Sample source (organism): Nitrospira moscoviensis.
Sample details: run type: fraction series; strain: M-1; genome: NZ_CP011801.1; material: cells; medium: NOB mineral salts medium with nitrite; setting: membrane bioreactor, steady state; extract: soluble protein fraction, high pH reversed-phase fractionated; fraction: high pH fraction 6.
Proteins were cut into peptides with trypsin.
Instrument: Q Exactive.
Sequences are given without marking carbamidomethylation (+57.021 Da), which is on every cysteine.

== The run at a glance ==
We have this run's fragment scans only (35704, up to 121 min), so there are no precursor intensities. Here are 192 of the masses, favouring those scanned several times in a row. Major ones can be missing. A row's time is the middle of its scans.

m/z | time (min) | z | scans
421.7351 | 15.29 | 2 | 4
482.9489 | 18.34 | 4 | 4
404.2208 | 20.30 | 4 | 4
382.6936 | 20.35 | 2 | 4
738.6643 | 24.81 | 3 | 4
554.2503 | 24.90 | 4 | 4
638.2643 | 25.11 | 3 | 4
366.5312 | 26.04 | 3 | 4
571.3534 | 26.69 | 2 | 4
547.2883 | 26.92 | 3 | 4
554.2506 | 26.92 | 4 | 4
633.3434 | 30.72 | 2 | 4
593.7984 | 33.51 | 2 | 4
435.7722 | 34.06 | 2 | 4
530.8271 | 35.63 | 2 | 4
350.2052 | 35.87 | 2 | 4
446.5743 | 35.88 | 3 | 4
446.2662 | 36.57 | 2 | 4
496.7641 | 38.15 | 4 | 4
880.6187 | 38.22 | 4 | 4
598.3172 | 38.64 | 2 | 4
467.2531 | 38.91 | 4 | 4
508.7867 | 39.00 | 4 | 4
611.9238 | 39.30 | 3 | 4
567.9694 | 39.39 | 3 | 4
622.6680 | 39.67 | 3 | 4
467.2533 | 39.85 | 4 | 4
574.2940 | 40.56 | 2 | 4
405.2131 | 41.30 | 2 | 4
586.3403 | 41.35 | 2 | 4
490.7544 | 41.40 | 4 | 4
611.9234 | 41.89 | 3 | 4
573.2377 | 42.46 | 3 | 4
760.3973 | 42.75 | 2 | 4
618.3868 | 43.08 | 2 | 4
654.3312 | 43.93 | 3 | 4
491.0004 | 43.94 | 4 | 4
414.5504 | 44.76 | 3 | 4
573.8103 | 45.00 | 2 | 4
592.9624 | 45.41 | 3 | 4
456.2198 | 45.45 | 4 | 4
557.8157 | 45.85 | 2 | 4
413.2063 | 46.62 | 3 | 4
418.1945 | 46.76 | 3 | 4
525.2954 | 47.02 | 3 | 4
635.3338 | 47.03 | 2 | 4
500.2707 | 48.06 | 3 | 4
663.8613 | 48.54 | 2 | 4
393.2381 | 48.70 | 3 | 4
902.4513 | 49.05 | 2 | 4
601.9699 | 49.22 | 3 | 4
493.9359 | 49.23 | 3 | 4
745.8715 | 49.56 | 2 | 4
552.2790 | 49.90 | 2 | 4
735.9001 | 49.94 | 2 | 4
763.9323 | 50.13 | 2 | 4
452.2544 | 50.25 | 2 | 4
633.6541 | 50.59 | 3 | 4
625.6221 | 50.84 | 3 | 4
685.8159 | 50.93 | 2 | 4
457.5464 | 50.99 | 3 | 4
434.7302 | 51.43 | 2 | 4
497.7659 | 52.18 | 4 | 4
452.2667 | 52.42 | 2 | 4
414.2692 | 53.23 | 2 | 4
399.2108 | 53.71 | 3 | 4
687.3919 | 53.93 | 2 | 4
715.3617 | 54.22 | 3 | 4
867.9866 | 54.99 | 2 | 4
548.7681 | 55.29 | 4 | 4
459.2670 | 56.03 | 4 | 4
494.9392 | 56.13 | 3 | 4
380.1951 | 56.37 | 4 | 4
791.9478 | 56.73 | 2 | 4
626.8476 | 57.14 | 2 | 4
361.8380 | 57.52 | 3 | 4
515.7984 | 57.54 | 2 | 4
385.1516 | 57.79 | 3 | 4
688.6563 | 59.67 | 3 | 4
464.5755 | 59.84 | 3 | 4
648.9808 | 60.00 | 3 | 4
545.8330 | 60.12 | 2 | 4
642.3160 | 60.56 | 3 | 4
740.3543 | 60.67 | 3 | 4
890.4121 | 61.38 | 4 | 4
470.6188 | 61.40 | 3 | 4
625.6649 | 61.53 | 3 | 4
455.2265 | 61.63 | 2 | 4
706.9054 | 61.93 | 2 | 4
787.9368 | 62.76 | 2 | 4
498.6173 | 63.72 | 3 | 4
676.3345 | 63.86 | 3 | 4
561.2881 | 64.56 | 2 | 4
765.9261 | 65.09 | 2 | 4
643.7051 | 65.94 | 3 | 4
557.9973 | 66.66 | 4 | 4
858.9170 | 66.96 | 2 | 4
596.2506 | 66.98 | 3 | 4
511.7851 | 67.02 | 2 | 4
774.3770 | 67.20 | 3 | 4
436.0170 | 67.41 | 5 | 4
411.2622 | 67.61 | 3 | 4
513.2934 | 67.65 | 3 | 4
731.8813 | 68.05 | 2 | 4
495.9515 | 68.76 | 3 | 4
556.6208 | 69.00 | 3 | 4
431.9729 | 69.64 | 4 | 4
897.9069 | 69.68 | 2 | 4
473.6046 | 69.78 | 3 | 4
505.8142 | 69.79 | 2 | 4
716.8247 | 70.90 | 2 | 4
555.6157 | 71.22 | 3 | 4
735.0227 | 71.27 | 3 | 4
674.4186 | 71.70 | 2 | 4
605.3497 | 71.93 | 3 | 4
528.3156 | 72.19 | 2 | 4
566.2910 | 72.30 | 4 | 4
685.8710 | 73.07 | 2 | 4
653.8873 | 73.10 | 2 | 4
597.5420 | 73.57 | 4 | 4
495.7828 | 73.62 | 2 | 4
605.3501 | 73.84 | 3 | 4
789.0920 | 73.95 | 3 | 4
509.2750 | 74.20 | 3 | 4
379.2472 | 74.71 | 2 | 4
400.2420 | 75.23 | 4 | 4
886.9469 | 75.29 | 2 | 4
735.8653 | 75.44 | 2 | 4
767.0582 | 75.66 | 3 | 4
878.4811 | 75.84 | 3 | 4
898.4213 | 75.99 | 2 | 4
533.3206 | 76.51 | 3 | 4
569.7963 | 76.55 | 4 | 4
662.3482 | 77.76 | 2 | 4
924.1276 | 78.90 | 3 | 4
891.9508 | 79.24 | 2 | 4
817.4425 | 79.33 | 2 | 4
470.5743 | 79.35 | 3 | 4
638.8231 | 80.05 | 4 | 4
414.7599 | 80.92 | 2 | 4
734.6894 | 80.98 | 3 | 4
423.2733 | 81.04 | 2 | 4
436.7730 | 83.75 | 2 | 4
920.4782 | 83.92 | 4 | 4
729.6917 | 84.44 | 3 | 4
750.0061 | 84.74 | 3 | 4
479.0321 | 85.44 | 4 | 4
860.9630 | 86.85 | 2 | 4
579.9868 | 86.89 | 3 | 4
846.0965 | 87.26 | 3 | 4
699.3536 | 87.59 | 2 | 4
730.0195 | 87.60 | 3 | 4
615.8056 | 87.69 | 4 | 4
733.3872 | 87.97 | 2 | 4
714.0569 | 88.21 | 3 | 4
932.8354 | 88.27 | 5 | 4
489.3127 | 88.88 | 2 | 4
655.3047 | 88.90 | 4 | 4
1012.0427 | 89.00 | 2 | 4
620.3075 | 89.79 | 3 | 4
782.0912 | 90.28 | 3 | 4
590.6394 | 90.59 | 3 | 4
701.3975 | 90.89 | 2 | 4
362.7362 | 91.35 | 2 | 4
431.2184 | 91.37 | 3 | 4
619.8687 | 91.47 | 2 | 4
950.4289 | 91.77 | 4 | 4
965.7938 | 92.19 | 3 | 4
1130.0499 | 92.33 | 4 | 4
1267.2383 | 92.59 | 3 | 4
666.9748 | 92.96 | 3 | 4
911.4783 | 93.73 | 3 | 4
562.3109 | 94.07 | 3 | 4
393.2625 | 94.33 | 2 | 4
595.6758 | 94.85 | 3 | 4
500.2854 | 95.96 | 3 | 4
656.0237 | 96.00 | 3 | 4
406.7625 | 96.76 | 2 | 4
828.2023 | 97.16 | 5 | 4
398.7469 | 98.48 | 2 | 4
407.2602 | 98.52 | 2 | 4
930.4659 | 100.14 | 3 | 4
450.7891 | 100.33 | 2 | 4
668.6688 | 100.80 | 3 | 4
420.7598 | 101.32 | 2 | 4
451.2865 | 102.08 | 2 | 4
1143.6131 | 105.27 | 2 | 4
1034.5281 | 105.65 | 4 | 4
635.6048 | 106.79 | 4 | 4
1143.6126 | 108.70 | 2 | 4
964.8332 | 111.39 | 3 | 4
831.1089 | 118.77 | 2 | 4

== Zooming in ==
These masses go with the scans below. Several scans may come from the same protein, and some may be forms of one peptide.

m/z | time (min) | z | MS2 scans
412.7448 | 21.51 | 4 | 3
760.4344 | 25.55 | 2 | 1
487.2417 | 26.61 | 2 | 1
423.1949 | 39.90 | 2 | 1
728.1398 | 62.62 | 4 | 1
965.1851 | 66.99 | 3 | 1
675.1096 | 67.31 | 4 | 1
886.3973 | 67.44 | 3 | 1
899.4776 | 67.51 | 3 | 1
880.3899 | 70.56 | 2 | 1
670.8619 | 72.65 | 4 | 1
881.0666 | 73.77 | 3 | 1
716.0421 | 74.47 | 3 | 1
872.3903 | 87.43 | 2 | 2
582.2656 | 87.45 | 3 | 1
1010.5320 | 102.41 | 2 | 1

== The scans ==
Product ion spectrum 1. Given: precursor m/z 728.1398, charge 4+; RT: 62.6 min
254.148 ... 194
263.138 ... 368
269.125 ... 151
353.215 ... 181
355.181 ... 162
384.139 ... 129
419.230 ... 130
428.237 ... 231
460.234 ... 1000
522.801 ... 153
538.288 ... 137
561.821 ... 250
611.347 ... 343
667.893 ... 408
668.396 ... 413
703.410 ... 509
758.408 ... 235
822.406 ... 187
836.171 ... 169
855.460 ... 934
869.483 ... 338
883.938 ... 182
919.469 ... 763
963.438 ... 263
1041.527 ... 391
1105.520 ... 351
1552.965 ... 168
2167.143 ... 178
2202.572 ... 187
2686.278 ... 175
Ranked matches: {"GRLVEKGEPVGVIAAQSIGEPGTQLTM[Oxidation]R": 0.90}
Source protein: DNA-directed RNA polymerase subunit beta' (rpoC, A0A0K2G9J9)
Fragment assignments: y8^2 460.234, y8 919.469, b14^2 703.410, b13^2 13C 668.396, b13^2 667.893, y10-CH4SO 1041.527, y10 1105.520, b12^2 611.347, b8 869.483, b11^2 561.821, y8-CH4SO^2 428.237, internal PVG 254.148, y7 822.406, internal PVGV 353.215, b5-NH3 538.288

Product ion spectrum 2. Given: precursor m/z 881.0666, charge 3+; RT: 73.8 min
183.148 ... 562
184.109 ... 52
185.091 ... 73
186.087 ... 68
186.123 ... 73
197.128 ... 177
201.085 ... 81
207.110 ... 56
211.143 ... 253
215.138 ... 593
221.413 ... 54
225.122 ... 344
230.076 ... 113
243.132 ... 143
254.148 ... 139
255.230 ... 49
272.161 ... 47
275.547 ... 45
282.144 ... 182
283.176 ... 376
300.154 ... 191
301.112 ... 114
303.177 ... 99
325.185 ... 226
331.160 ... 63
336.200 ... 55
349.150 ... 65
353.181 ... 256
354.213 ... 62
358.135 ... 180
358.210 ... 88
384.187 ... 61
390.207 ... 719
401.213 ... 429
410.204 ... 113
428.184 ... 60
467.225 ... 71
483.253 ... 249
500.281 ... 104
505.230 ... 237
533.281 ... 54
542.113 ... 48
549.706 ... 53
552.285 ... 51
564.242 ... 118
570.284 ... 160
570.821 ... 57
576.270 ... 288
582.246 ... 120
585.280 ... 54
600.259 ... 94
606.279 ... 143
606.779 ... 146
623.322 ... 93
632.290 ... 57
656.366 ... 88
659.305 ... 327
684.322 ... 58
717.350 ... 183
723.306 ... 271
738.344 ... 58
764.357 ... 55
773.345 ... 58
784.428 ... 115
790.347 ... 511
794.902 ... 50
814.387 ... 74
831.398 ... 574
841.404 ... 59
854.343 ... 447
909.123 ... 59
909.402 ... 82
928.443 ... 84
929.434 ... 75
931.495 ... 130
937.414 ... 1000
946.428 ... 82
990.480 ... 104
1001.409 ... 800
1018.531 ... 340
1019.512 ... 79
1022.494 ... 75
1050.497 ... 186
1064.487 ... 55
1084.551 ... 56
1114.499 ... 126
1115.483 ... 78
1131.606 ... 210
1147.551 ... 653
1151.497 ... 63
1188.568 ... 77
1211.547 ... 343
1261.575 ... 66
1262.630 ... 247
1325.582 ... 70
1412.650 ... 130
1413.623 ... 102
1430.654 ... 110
Ranked matches: {"ELGAGGDPGKAESFNPIFMM[Oxidation]ADSGAR": 0.98}
Source protein: DNA-directed RNA polymerase subunit beta' (rpoC, A0A0K2G9J9)
Fragment assignments: y9-CH4SO 937.414, y9 1001.409, y4 390.207, y11-CH4SO 1147.551, a2 215.138, y8-CH4SO 790.347, y8 854.343, internal PGK 283.176, b2-H2O 225.122, y11 1211.547, y7-CH4SO 659.305, y6 576.270, y7 723.306, b4-H2O 353.181, internal PGKAE 483.253, y5 505.230, internal NPI 325.185, b3 300.154, y10-CH4SO 1050.497, b3-H2O 282.144, internal PGKAES 570.284, y11^2 13C 606.779, y11^2 606.279, b2 243.132, b15-H2O 1412.650, y10 1114.499, b7-H2O 582.246, internal AGGD 301.112, b5-H2O 410.204, internal GGD 230.076, b15 1430.654, b15-NH3 1413.623, y3 303.177, b7 600.259, internal PIF 358.210, b6-H2O 467.225, y12 1325.582, internal GAG 186.087, internal SFN 349.150, internal PGKA 354.213, b12-H2O 1064.487, b16^2 764.357, b13^2 585.280, a3 272.161

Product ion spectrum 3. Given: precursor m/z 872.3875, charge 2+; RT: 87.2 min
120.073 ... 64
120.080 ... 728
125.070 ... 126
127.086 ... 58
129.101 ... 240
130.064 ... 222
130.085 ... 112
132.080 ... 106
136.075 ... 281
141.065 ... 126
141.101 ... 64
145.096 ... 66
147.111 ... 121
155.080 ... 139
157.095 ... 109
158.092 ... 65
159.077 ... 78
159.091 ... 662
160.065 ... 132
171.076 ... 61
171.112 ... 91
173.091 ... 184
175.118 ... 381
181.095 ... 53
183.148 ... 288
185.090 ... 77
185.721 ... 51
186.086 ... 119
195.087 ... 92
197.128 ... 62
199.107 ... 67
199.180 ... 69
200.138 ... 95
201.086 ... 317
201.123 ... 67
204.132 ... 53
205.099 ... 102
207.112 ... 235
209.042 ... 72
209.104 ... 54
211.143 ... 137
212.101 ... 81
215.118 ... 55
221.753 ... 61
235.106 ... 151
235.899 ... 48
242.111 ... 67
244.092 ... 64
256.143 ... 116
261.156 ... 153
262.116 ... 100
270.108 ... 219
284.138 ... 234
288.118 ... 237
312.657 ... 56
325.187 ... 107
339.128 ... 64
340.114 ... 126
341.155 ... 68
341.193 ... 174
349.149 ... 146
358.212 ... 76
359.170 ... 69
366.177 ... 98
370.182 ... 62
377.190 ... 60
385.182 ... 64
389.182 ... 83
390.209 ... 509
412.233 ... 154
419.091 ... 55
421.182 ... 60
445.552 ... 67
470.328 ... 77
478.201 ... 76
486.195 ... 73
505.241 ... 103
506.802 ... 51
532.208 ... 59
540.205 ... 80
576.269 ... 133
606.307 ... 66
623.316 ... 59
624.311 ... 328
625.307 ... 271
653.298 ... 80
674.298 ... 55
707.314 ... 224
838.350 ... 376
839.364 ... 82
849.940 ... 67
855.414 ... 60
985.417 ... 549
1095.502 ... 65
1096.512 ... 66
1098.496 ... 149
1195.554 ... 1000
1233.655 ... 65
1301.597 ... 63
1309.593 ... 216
Against scan 2, this peptide measures about 897.42 Da lighter. Recurring here: that scan's y4, y5 and y6.
Ranked matches: {"AESFNPIFMMADSGAR": 0.99}
Source protein: DNA-directed RNA polymerase subunit beta' (rpoC, A0A0K2G9J9)
Fragment assignments: y11 1195.554, imm. F 120.080, y9 985.417, y4 390.209, y1 175.118, y8 838.350, b2 201.086, b3 288.118, y7 707.314, b3-H2O 270.108, y12 1309.593, a2 173.091, y10 1098.496, internal SFN 349.149, y6 576.269, internal NPI 325.187, y5 505.241, internal PIF 358.212, internal FNP 359.170, y1-NH3 158.092, b5-NH3 532.208

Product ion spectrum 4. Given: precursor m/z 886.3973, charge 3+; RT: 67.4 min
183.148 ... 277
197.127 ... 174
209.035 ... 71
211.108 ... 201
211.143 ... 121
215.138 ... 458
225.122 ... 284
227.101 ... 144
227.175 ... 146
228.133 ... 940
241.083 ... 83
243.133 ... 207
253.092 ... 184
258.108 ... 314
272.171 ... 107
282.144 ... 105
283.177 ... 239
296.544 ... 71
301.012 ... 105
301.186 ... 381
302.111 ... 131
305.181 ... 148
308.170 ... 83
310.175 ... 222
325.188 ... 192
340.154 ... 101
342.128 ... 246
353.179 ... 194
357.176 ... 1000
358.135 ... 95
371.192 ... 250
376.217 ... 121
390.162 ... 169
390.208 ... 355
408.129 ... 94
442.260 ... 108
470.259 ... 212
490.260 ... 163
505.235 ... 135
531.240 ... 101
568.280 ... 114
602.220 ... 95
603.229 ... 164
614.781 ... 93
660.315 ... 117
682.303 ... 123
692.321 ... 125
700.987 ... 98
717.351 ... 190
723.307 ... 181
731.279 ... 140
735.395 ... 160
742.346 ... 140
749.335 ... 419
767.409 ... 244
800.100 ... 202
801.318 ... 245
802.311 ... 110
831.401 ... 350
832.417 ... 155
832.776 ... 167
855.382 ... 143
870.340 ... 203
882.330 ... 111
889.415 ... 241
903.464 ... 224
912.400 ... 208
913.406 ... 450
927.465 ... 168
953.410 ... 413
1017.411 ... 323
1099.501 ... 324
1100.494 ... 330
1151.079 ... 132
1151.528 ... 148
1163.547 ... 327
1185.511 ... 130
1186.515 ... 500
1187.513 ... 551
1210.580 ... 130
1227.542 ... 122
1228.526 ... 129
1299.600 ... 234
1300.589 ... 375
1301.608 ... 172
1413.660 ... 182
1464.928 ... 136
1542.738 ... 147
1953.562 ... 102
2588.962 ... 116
Relative to scan 2, this peptide measures about 15.99 Da heavier. Shared peaks include scan 2's b2, y4, y5 and y7. Moved by the same mass: that scan's y8 to 870.340, y9 to 1017.411, y11 to 1227.542.
Ranked matches: {"ELGAGGDPGKAESFNPIFM[Oxidation]M[Oxidation]ADSGAR": 0.90}
Source protein: DNA-directed RNA polymerase subunit beta' (rpoC, A0A0K2G9J9)
Fragment assignments: a2 215.138, y9-CH4SO 953.410, y4 390.208, y11-CH4SO 1163.547, y9 1017.411, b2-H2O 225.122, b4 371.192, b2 243.133, y8 870.340, b4-H2O 353.179, y7 723.307, b13-H2O 1151.528, y5 505.235, y11 1227.542, b3-H2O 282.144

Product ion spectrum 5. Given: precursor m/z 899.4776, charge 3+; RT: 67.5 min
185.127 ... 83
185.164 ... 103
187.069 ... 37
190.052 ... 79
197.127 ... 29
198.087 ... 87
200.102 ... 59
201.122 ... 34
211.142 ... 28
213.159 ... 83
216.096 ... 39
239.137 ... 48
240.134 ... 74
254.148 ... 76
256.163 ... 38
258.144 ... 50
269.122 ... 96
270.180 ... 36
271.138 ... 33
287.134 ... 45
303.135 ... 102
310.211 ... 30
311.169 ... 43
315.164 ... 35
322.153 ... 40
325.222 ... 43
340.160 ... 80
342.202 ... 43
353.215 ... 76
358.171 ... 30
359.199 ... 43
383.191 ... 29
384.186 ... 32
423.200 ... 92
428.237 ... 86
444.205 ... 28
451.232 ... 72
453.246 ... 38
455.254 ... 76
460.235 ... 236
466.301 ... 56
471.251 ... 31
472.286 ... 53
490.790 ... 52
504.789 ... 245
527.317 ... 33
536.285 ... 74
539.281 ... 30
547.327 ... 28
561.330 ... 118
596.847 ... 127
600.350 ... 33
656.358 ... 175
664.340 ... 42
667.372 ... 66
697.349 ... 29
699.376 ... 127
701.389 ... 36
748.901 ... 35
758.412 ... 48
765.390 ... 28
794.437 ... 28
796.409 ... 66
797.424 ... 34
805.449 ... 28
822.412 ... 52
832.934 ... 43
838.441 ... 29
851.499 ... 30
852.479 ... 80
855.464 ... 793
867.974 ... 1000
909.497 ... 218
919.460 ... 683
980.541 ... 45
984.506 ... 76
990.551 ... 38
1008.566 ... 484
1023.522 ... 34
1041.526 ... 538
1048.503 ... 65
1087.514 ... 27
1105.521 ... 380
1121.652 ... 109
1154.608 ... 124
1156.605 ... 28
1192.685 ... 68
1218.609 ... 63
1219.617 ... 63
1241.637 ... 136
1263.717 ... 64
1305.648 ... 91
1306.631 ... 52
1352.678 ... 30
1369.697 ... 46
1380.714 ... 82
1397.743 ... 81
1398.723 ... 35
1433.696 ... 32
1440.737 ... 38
Against scan 1, the neutral mass is about 213.12 Da lighter. Recurring here: that scan's y7, y8, y8^2 and y10. Shifted by that mass, divided by the ion's charge: scan 1's b8 to 656.358 (b6 here), b11^2 to 455.254 (b9^2 here), b12^2 to 504.789 (b10^2 here), b13^2 to 561.330 (b11^2 here), b14^2 to 596.847 (b12^2 here).
Ranked matches: {"LVEKGEPVGVIAAQSIGEPGTQLTM[Oxidation]R": 0.99}
Source protein: DNA-directed RNA polymerase subunit beta' (rpoC, A0A0K2G9J9)
Fragment assignments: y8-CH4SO 855.464, y8 919.460, y10-CH4SO 1041.526, b10 1008.566, y10 1105.521, b10^2 504.789, y8^2 460.235, b9 909.497, b6 656.358, y12-CH4SO 1241.637, b12^2 596.847, y11-CH4SO 1154.608, b11^2 561.330, b11 1121.652, a2 185.164, internal AQS-H2O 269.122, y3 423.200, y12 1305.648, internal QS-H2O 198.087, y8-CH4SO^2 428.237, b2 213.159, internal IA 185.127, b8 852.479, y9-CH4SO 984.506, internal PVGV 353.215, b9^2 455.254, internal PVG 254.148, y4 536.285, internal EK-H2O 240.134, y8-H2O^2 451.232, b12 1192.685, y9 1048.503, b13 1263.717, y11 13C 1219.617, y11 1218.609, internal AQ 200.102, internal PVGVI 466.301, y4-CH4SO 472.286, y7 822.412, internal EK 258.144, y7-CH4SO 758.412, y13-CH4SO 1369.697, internal AQS 287.134, b3 342.202, y5 664.340, y2 322.153, internal QS 216.096, b10-H2O 990.551, internal VGV 256.163, y14-CH4SO 1440.737, internal GE 187.069, y6-CH4SO 701.389, internal GVI 270.180, internal EKG 315.164, internal SI 201.122, b5 527.317, internal AAQ 271.138, y13 1433.696, internal PGTQ 384.186, internal AAQS 358.171, internal GEPV 383.191, internal PV 197.127, y6 765.390, internal EKGE 444.205, y10-H2O 1087.514

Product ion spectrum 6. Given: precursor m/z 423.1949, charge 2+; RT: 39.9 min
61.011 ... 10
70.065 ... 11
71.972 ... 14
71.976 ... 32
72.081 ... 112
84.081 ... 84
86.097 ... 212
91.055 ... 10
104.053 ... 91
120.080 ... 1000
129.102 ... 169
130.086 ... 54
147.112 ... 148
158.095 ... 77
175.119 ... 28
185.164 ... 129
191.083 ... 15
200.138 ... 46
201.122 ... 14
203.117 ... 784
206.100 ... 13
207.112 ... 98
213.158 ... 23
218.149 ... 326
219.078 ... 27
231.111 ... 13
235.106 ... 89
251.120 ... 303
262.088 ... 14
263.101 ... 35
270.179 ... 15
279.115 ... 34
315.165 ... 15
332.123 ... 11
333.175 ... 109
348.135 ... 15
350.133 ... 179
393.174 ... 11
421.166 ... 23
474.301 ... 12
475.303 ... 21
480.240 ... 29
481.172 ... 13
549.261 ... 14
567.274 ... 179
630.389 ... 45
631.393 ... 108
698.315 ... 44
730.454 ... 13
Ranked matches: {"FMSFDAK": 0.99}
Source protein: DNA-directed RNA polymerase subunit beta' (rpoC, A0A0K2G9J9)
Fragment assignments: imm. F 120.080, y2 218.149, a2 251.120, y5 567.274, internal SFD 350.133, y1-H2O 129.102, y1 147.112, y3 333.175, internal SF-CO 207.112, imm. M 104.053, internal SF 235.106, imm. K-NH3 84.081, y1-NH3 130.086, y2-H2O 200.138, y6 698.315, internal FD 263.101, b2 279.115, y4 480.240, internal MS 219.078, internal SFDA 421.166, b3-H2O 348.135, internal MS-CO 191.083, y3-H2O 315.165, y2-NH3 201.122, y5-H2O 549.261, internal MSFD 481.172, internal SFD-H2O 332.123

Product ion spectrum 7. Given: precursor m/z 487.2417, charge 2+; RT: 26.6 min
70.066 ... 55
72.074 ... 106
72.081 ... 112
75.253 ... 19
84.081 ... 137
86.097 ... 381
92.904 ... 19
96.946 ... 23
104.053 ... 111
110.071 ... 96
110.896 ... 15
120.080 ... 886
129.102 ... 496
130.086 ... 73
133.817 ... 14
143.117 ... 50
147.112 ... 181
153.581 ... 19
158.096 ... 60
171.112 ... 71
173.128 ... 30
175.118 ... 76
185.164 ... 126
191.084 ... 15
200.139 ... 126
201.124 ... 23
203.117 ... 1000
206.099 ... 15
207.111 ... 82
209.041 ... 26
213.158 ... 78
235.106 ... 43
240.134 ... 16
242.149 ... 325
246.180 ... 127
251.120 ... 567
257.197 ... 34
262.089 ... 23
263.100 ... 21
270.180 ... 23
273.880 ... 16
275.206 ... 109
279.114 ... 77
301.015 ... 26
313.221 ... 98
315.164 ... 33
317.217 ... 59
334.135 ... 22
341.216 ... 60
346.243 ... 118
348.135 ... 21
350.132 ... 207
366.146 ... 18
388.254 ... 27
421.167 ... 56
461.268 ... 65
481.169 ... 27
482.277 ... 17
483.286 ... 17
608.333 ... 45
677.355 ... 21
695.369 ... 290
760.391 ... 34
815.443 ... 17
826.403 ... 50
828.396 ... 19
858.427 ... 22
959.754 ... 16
Compared with scan 6, the neutral mass is about 128.09 Da heavier. Recurring here: scan 6's b2 and y1. Shifted by that mass: scan 6's y2 to 346.243 (y3 here), y3 to 461.268 (y4 here), y4 to 608.333 (y5 here), y5 to 695.369 (y6 here), y6 to 826.403 (y7 here).
Ranked matches: {"FMSFDAKK": 0.99}
Source protein: DNA-directed RNA polymerase subunit beta' (rpoC, A0A0K2G9J9)
Fragment assignments: imm. F 120.080, a2 251.120, y1-H2O 129.102, y6 695.369, internal SFD 350.132, y1 147.112, imm. K-NH3 84.081, y3 346.243, imm. M 104.053, y2 275.206, b2 279.114, y1-NH3 130.086, y4 461.268, internal SFDA 421.167, y7 826.403, y5 608.333, y2-H2O 257.197, internal DAK 315.164, internal MSFD 481.169, internal FDA 334.135, b3-H2O 348.135, y6-H2O 677.355, b3 366.146

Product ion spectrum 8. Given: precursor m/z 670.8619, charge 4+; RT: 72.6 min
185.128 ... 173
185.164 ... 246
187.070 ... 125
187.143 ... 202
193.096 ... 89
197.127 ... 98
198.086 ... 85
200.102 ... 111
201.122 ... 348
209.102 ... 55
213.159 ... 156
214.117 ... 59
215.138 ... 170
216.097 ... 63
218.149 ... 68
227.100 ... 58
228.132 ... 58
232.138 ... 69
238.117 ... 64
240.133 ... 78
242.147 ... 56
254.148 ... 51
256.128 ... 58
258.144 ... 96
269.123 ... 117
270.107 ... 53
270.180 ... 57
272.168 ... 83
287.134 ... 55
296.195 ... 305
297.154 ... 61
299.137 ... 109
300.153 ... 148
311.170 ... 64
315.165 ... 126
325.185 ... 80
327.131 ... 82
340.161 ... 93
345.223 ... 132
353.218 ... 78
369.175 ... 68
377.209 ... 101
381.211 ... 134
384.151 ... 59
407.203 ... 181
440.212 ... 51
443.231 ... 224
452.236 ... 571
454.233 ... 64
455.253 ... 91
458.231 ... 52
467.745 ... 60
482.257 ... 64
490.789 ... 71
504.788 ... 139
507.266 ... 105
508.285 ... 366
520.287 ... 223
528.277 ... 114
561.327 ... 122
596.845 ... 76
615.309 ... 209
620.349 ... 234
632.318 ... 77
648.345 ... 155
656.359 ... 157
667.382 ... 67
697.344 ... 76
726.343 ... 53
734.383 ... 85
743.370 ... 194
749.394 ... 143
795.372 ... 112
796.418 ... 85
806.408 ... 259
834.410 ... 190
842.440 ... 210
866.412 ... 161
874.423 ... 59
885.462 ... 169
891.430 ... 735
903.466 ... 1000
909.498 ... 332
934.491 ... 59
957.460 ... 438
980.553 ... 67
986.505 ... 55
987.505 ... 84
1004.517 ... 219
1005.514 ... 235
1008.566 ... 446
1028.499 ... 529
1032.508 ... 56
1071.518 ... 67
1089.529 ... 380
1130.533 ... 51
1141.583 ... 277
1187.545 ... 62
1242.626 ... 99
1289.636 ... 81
Relative to scan 5, the neutral mass is about 15.99 Da lighter. Shared peaks include scan 5's b2, b6, b9, b9^2, b10, b10^2, b11^2 and b12^2. Shifted by that mass: scan 5's y3 to 407.203, y4 to 520.287, y5 to 648.345, y6 to 749.394, y7 to 806.408.
Ranked matches: {"LVEKGEPVGVIAAQSIGEPGTQLTMR": 0.99}
Source protein: DNA-directed RNA polymerase subunit beta' (rpoC, A0A0K2G9J9)
Fragment assignments: y8 903.466, y8^2 452.236, b10 1008.566, y10 1089.529, b9 909.498, y7 806.408, a2 185.164, y8-H2O^2 443.231, y4 520.287, y20-NH3^2 1004.517, y3 407.203, y8-H2O 885.462, b6 656.359, b2 213.159, y5 648.345, internal IGE 300.153, y6 749.394, b10^2 504.788, internal EKG 315.165, b11^2 561.327, internal AQS-H2O 269.123, b7^2 377.209, internal SIG 258.144, b9^2 455.253, y12 1289.636, internal PVGV 353.218, internal SIG-H2O 240.133, b12^2 596.845, y10-H2O 1071.518, internal PGT-H2O 238.117, internal EKG-H2O 297.154, internal PGT 256.128, internal GVI 270.180, y9 1032.508, internal AQS 287.134, internal PVG 254.148
Probable co-eluting peptide: LGLQHAPESALGYYYLGR (3+, m/z 670.01): y2 232.138, y3 345.223, y4 508.285, b6 620.349, y6 834.410, y7 891.430

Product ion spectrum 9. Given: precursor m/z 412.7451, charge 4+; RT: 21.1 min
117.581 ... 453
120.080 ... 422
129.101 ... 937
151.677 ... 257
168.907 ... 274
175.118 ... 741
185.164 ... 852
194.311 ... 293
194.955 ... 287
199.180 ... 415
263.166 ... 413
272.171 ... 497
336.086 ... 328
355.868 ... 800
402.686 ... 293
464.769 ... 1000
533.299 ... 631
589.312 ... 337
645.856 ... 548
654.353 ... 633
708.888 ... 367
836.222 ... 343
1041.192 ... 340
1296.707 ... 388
Ranked matches: {"KVIIEHTGQTLRPR": 0.90}
Source protein: DNA-directed RNA polymerase subunit beta' (rpoC, A0A0K2G9J9)
Fragment assignments: y8^2 464.769, y9^3 355.868, y1 175.118, y11^2 654.353, y9^2 533.299, y11-NH3^2 645.856, y2 272.171, y10-NH3^2 589.312

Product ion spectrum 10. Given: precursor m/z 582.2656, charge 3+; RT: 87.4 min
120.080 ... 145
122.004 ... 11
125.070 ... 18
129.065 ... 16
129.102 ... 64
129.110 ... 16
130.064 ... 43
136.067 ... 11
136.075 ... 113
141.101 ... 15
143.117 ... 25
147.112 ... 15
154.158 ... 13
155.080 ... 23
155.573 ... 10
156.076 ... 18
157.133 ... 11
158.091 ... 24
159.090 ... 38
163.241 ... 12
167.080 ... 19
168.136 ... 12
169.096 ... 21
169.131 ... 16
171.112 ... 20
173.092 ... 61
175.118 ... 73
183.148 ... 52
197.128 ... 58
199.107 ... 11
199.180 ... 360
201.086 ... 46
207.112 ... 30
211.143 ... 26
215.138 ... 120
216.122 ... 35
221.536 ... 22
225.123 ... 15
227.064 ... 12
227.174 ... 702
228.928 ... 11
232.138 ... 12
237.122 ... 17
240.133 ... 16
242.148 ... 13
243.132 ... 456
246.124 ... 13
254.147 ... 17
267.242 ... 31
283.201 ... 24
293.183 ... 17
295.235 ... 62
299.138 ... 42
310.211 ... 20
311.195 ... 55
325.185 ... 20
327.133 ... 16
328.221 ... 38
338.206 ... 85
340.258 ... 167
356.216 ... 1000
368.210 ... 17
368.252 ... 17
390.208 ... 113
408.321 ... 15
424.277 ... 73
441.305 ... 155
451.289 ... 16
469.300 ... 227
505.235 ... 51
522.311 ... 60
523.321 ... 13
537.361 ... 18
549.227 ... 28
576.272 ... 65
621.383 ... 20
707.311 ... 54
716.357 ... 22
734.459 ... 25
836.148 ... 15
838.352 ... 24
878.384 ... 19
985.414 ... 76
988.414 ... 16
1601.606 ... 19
Ranked matches: {"AESFNPIFMMADSGAR picked at isotope +1": 0.90}
Source protein: DNA-directed RNA polymerase subunit beta' (rpoC, A0A0K2G9J9)
Fragment assignments: imm. F 120.080, y4 390.208, y9 985.414, y1 175.118, y6 576.272, a2 173.092, y7 707.311, y5 505.235, b2 201.086, b5 549.227, y1-NH3 158.091, y8 838.352

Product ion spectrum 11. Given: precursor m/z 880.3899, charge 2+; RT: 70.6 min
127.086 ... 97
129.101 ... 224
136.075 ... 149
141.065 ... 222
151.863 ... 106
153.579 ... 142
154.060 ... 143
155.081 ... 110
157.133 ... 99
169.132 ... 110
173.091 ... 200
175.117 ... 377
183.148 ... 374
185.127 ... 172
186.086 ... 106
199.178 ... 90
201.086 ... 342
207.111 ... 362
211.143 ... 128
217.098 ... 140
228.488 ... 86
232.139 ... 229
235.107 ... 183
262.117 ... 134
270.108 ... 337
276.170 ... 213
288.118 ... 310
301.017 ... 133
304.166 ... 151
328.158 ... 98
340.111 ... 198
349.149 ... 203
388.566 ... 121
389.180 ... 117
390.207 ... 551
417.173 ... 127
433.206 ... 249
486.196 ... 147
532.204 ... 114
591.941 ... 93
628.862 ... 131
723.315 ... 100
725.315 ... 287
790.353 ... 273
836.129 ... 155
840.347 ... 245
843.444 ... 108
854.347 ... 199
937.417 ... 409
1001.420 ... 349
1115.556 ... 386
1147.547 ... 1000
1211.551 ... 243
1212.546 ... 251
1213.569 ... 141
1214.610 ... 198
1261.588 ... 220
Compared with scan 3, this peptide measures about 16.00 Da heavier. Shared peaks include that scan's b2, b3, y1 and y4. Moved by the same mass: that scan's y7 to 723.315, y8 to 854.347, y9 to 1001.420, y11 to 1211.551.
Ranked matches: {"AESFNPIFMM[Oxidation]ADSGAR": 0.90, "AESFNPIFM[Oxidation]MADSGAR": 0.05}
The doubt is over which residue is modified.
Source protein: DNA-directed RNA polymerase subunit beta' (rpoC, A0A0K2G9J9)
Fragment assignments for the first candidate: y11-CH4SO 1147.547, y4 390.207, y9-CH4SO 937.417, y1 175.117, y9 1001.420, b2 201.086, b3-H2O 270.108, b3 288.118, y8-CH4SO 790.353, y11 13C 1212.546, y11 1211.551, y12-CH4SO 1261.588, internal SFN 349.149, a2 173.091, y8 854.347, b4-H2O 417.173, b5-NH3 532.204, y7 723.315

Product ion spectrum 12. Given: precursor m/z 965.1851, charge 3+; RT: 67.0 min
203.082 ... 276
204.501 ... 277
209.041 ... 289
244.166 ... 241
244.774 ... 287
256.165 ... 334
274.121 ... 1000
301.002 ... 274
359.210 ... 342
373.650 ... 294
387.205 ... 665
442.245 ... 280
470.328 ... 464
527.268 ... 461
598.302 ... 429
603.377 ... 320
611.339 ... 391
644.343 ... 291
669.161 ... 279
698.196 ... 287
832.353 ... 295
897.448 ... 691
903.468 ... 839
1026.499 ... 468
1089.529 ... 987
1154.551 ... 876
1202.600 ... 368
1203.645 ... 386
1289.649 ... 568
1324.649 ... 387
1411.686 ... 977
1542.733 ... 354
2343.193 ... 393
Against scan 1, this peptide measures about 16.00 Da lighter. The peaks in common include scan 1's b12^2. Moved by the same mass: that scan's y8 to 903.468, y10 to 1089.529.
Ranked matches: {"GRLVEKGEPVGVIAAQSIGEPGTQLTMR": 0.60}
Source protein: DNA-directed RNA polymerase subunit beta' (rpoC, A0A0K2G9J9), if the peptide is right
Fragment assignments: y10 1089.529, y8 903.468, y12 1289.649, b12^2 611.339, y11 1202.600, y15-NH3 1542.733, internal VGV 256.165

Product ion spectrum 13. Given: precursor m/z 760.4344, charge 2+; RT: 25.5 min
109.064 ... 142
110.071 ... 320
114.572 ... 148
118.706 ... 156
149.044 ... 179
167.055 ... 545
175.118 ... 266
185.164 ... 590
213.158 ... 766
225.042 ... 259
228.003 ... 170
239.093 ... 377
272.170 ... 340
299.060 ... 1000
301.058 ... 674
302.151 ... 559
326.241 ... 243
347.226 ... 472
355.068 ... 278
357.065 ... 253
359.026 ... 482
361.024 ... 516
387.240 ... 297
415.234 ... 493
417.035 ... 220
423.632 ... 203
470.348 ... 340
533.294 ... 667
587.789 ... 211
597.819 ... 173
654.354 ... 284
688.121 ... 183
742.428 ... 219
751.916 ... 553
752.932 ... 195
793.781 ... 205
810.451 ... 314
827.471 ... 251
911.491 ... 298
Against scan 9, this peptide measures about 128.10 Da lighter. The peaks in common include that scan's y1, y2, y9^2 and y11^2.
Ranked matches: {"VIIEHTGQTLRPR": 0.99}
Source protein: DNA-directed RNA polymerase subunit beta' (rpoC, A0A0K2G9J9)
Fragment assignments: b2 213.158, y9^2 533.294, a2 185.164, parent-NH3^2 751.916, y2 272.170, imm. H 110.071, y7-NH3 810.451, y8-NH3 911.491, y11^2 654.354, y1 175.118, y7 827.471, b3 326.241, y10^2 597.819

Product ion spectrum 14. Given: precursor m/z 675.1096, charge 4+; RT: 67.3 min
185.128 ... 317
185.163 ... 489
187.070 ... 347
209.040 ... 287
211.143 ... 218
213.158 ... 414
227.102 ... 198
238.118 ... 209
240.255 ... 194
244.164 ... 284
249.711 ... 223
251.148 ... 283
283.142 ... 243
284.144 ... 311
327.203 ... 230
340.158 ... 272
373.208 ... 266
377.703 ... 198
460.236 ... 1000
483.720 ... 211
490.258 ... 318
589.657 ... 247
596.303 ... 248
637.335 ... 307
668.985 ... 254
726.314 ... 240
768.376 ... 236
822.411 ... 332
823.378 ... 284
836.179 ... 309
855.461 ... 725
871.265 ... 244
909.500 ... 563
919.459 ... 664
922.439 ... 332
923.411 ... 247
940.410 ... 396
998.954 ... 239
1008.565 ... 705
Ranked matches: {"LVEKGEPVGVIAAQSIGEPGTQLTM[Oxidation]R picked at isotope +1": 0.60}
Source protein: DNA-directed RNA polymerase subunit beta' (rpoC, A0A0K2G9J9), if the peptide is right
Fragment assignments: y8^2 460.236, y8-CH4SO 855.461, b10 1008.565, y8 919.459, b9 909.500, a2 185.163, b2 213.158, y7 822.411

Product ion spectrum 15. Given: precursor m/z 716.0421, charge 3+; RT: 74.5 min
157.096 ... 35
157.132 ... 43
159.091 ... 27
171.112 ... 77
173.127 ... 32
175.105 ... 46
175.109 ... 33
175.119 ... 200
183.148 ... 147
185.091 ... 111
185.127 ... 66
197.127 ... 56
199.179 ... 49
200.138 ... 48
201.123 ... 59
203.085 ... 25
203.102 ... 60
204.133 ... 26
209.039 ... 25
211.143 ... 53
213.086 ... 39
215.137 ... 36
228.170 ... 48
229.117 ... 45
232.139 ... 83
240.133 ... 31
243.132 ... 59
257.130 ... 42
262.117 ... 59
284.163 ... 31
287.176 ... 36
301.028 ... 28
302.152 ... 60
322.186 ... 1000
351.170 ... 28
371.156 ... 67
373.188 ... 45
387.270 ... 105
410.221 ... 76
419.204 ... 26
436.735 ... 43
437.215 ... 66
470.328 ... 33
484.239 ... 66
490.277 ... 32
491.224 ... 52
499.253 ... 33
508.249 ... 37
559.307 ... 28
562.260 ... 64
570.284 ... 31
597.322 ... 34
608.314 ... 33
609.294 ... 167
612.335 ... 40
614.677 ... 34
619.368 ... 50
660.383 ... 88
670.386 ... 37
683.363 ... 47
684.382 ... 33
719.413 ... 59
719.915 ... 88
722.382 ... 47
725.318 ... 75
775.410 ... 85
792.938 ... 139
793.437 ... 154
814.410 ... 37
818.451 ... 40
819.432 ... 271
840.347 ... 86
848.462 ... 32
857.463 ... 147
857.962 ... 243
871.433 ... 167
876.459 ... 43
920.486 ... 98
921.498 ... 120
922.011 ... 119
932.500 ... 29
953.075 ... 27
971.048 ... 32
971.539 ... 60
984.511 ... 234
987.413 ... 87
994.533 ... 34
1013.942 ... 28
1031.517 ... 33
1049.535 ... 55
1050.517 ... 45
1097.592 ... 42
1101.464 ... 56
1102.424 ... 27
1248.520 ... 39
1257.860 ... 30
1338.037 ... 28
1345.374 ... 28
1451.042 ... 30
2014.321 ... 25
Ranked matches: {"GLMAKPSGEIIETPITAN[Deamidated]FR": 0.99}
Source protein: DNA-directed RNA polymerase subunit beta' (rpoC, A0A0K2G9J9)
Fragment assignments: y2 322.186, y7 819.432, b10 984.511, y1 175.119, b9 871.433, y5 609.294, y8 920.486, b2 171.112, y7^2 410.221, internal PSGE 371.156, internal PSGEI 484.239, y3 437.215, b3 302.152, y9 1049.535, y4-NH3 491.224, y6 722.382, b4 373.188, b11 1097.592, y15-H2O^2 814.410, y4 508.249, internal PSGEII 597.322, y9-H2O 1031.517, y3-H2O 419.204

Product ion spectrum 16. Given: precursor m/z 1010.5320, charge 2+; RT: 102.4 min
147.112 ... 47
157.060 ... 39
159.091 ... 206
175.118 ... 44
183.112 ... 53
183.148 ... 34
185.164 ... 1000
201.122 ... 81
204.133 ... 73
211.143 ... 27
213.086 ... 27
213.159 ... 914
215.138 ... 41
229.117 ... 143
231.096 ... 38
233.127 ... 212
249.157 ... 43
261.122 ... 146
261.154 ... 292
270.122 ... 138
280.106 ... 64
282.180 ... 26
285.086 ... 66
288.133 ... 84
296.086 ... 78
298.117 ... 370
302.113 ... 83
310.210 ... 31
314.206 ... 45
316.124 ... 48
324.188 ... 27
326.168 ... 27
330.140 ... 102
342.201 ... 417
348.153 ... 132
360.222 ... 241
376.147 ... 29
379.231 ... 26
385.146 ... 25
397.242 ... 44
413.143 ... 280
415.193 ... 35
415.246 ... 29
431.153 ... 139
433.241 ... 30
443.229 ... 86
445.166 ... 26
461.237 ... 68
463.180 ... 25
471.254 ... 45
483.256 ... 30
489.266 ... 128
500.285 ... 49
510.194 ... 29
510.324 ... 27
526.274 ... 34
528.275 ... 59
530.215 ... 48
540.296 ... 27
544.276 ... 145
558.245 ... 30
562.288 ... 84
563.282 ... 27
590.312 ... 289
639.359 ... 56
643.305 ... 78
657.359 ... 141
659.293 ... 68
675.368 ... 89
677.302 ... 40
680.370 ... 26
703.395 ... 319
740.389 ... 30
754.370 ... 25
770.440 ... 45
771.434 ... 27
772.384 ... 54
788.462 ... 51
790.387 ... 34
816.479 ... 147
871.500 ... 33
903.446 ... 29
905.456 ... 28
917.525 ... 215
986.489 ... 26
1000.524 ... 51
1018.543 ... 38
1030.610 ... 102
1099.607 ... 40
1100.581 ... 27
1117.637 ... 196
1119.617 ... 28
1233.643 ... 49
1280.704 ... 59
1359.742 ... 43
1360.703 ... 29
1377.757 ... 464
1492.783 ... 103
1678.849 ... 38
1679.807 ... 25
Ranked matches: {"LVEWDPYSLTILTEVGGK": 0.99}
Source protein: DNA-directed RNA polymerase subunit beta' (rpoC, A0A0K2G9J9)
Fragment assignments: a2 185.164, b2 213.159, y13 1377.757, b3 342.201, y7 703.395, y3 261.154, y6 590.312, internal EWD-H2O 413.143, y4 360.222, y9 917.525, internal PY-CO 233.127, imm. W 159.091, y11 1117.637, y8 816.479, internal PY 261.122, internal VE 229.117, internal EWD 431.153, internal PYS 348.153, y5 489.266, y14 1492.783, y10 1030.610, internal PYSLTI 675.368, internal PYSLT 562.288, internal WD 302.113, internal SL 201.122, b5 643.305, y2 204.133, internal PYSL 461.237, y12 1280.704, b4 528.275, internal SL-H2O 183.112, a4 500.285, y1 147.112, a3 314.206, y5-H2O 471.254, y13-H2O 1359.742, internal LT 215.138, y15 1678.849, internal TE 231.096, internal VEW 415.193, internal DPY 376.147, b3-H2O 324.188, internal DP 213.086, y13-H2O^2 680.370, internal DPYS 463.180

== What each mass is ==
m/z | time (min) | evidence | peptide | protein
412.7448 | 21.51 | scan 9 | KVIIEHTGQTLRPR | rpoC
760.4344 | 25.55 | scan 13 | VIIEHTGQTLRPR | rpoC
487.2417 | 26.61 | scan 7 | FMSFDAKK | rpoC
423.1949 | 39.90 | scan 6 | FMSFDAK | rpoC
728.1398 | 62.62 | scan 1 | GRLVEKGEPVGVIAAQSIGEPGTQLTM[Oxidation]R | rpoC
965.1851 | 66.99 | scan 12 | GRLVEKGEPVGVIAAQSIGEPGTQLTMR (uncertain) | rpoC, if the peptide is right
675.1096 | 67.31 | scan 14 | LVEKGEPVGVIAAQSIGEPGTQLTM[Oxidation]R picked at isotope +1 (uncertain) | rpoC, if the peptide is right
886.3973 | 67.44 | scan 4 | ELGAGGDPGKAESFNPIFM[Oxidation]M[Oxidation]ADSGAR | rpoC
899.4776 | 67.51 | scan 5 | LVEKGEPVGVIAAQSIGEPGTQLTM[Oxidation]R | rpoC
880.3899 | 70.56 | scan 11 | AESFNPIFMM[Oxidation]ADSGAR (site uncertain) | rpoC
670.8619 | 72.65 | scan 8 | LVEKGEPVGVIAAQSIGEPGTQLTMR | rpoC
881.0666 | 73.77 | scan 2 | ELGAGGDPGKAESFNPIFMM[Oxidation]ADSGAR | rpoC
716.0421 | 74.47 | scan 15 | GLMAKPSGEIIETPITAN[Deamidated]FR | rpoC
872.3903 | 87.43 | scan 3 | AESFNPIFMMADSGAR | rpoC
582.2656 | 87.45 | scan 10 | AESFNPIFMMADSGAR picked at isotope +1 | rpoC
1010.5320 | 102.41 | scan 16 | LVEWDPYSLTILTEVGGK | rpoC

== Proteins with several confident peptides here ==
- Scans 1, 2, 3, 4, 5, 6, 7, 8, 9, 10, 11, 13, 15 and 16: 10 peptides of DNA-directed RNA polymerase subunit beta' (rpoC, A0A0K2G9J9). These scans cover residues 688-713, 727-746, 888-915, 942-949, 1011-1028 and 1053-1066 of its 1395 residues. Scans 12 and 14 may belong here too.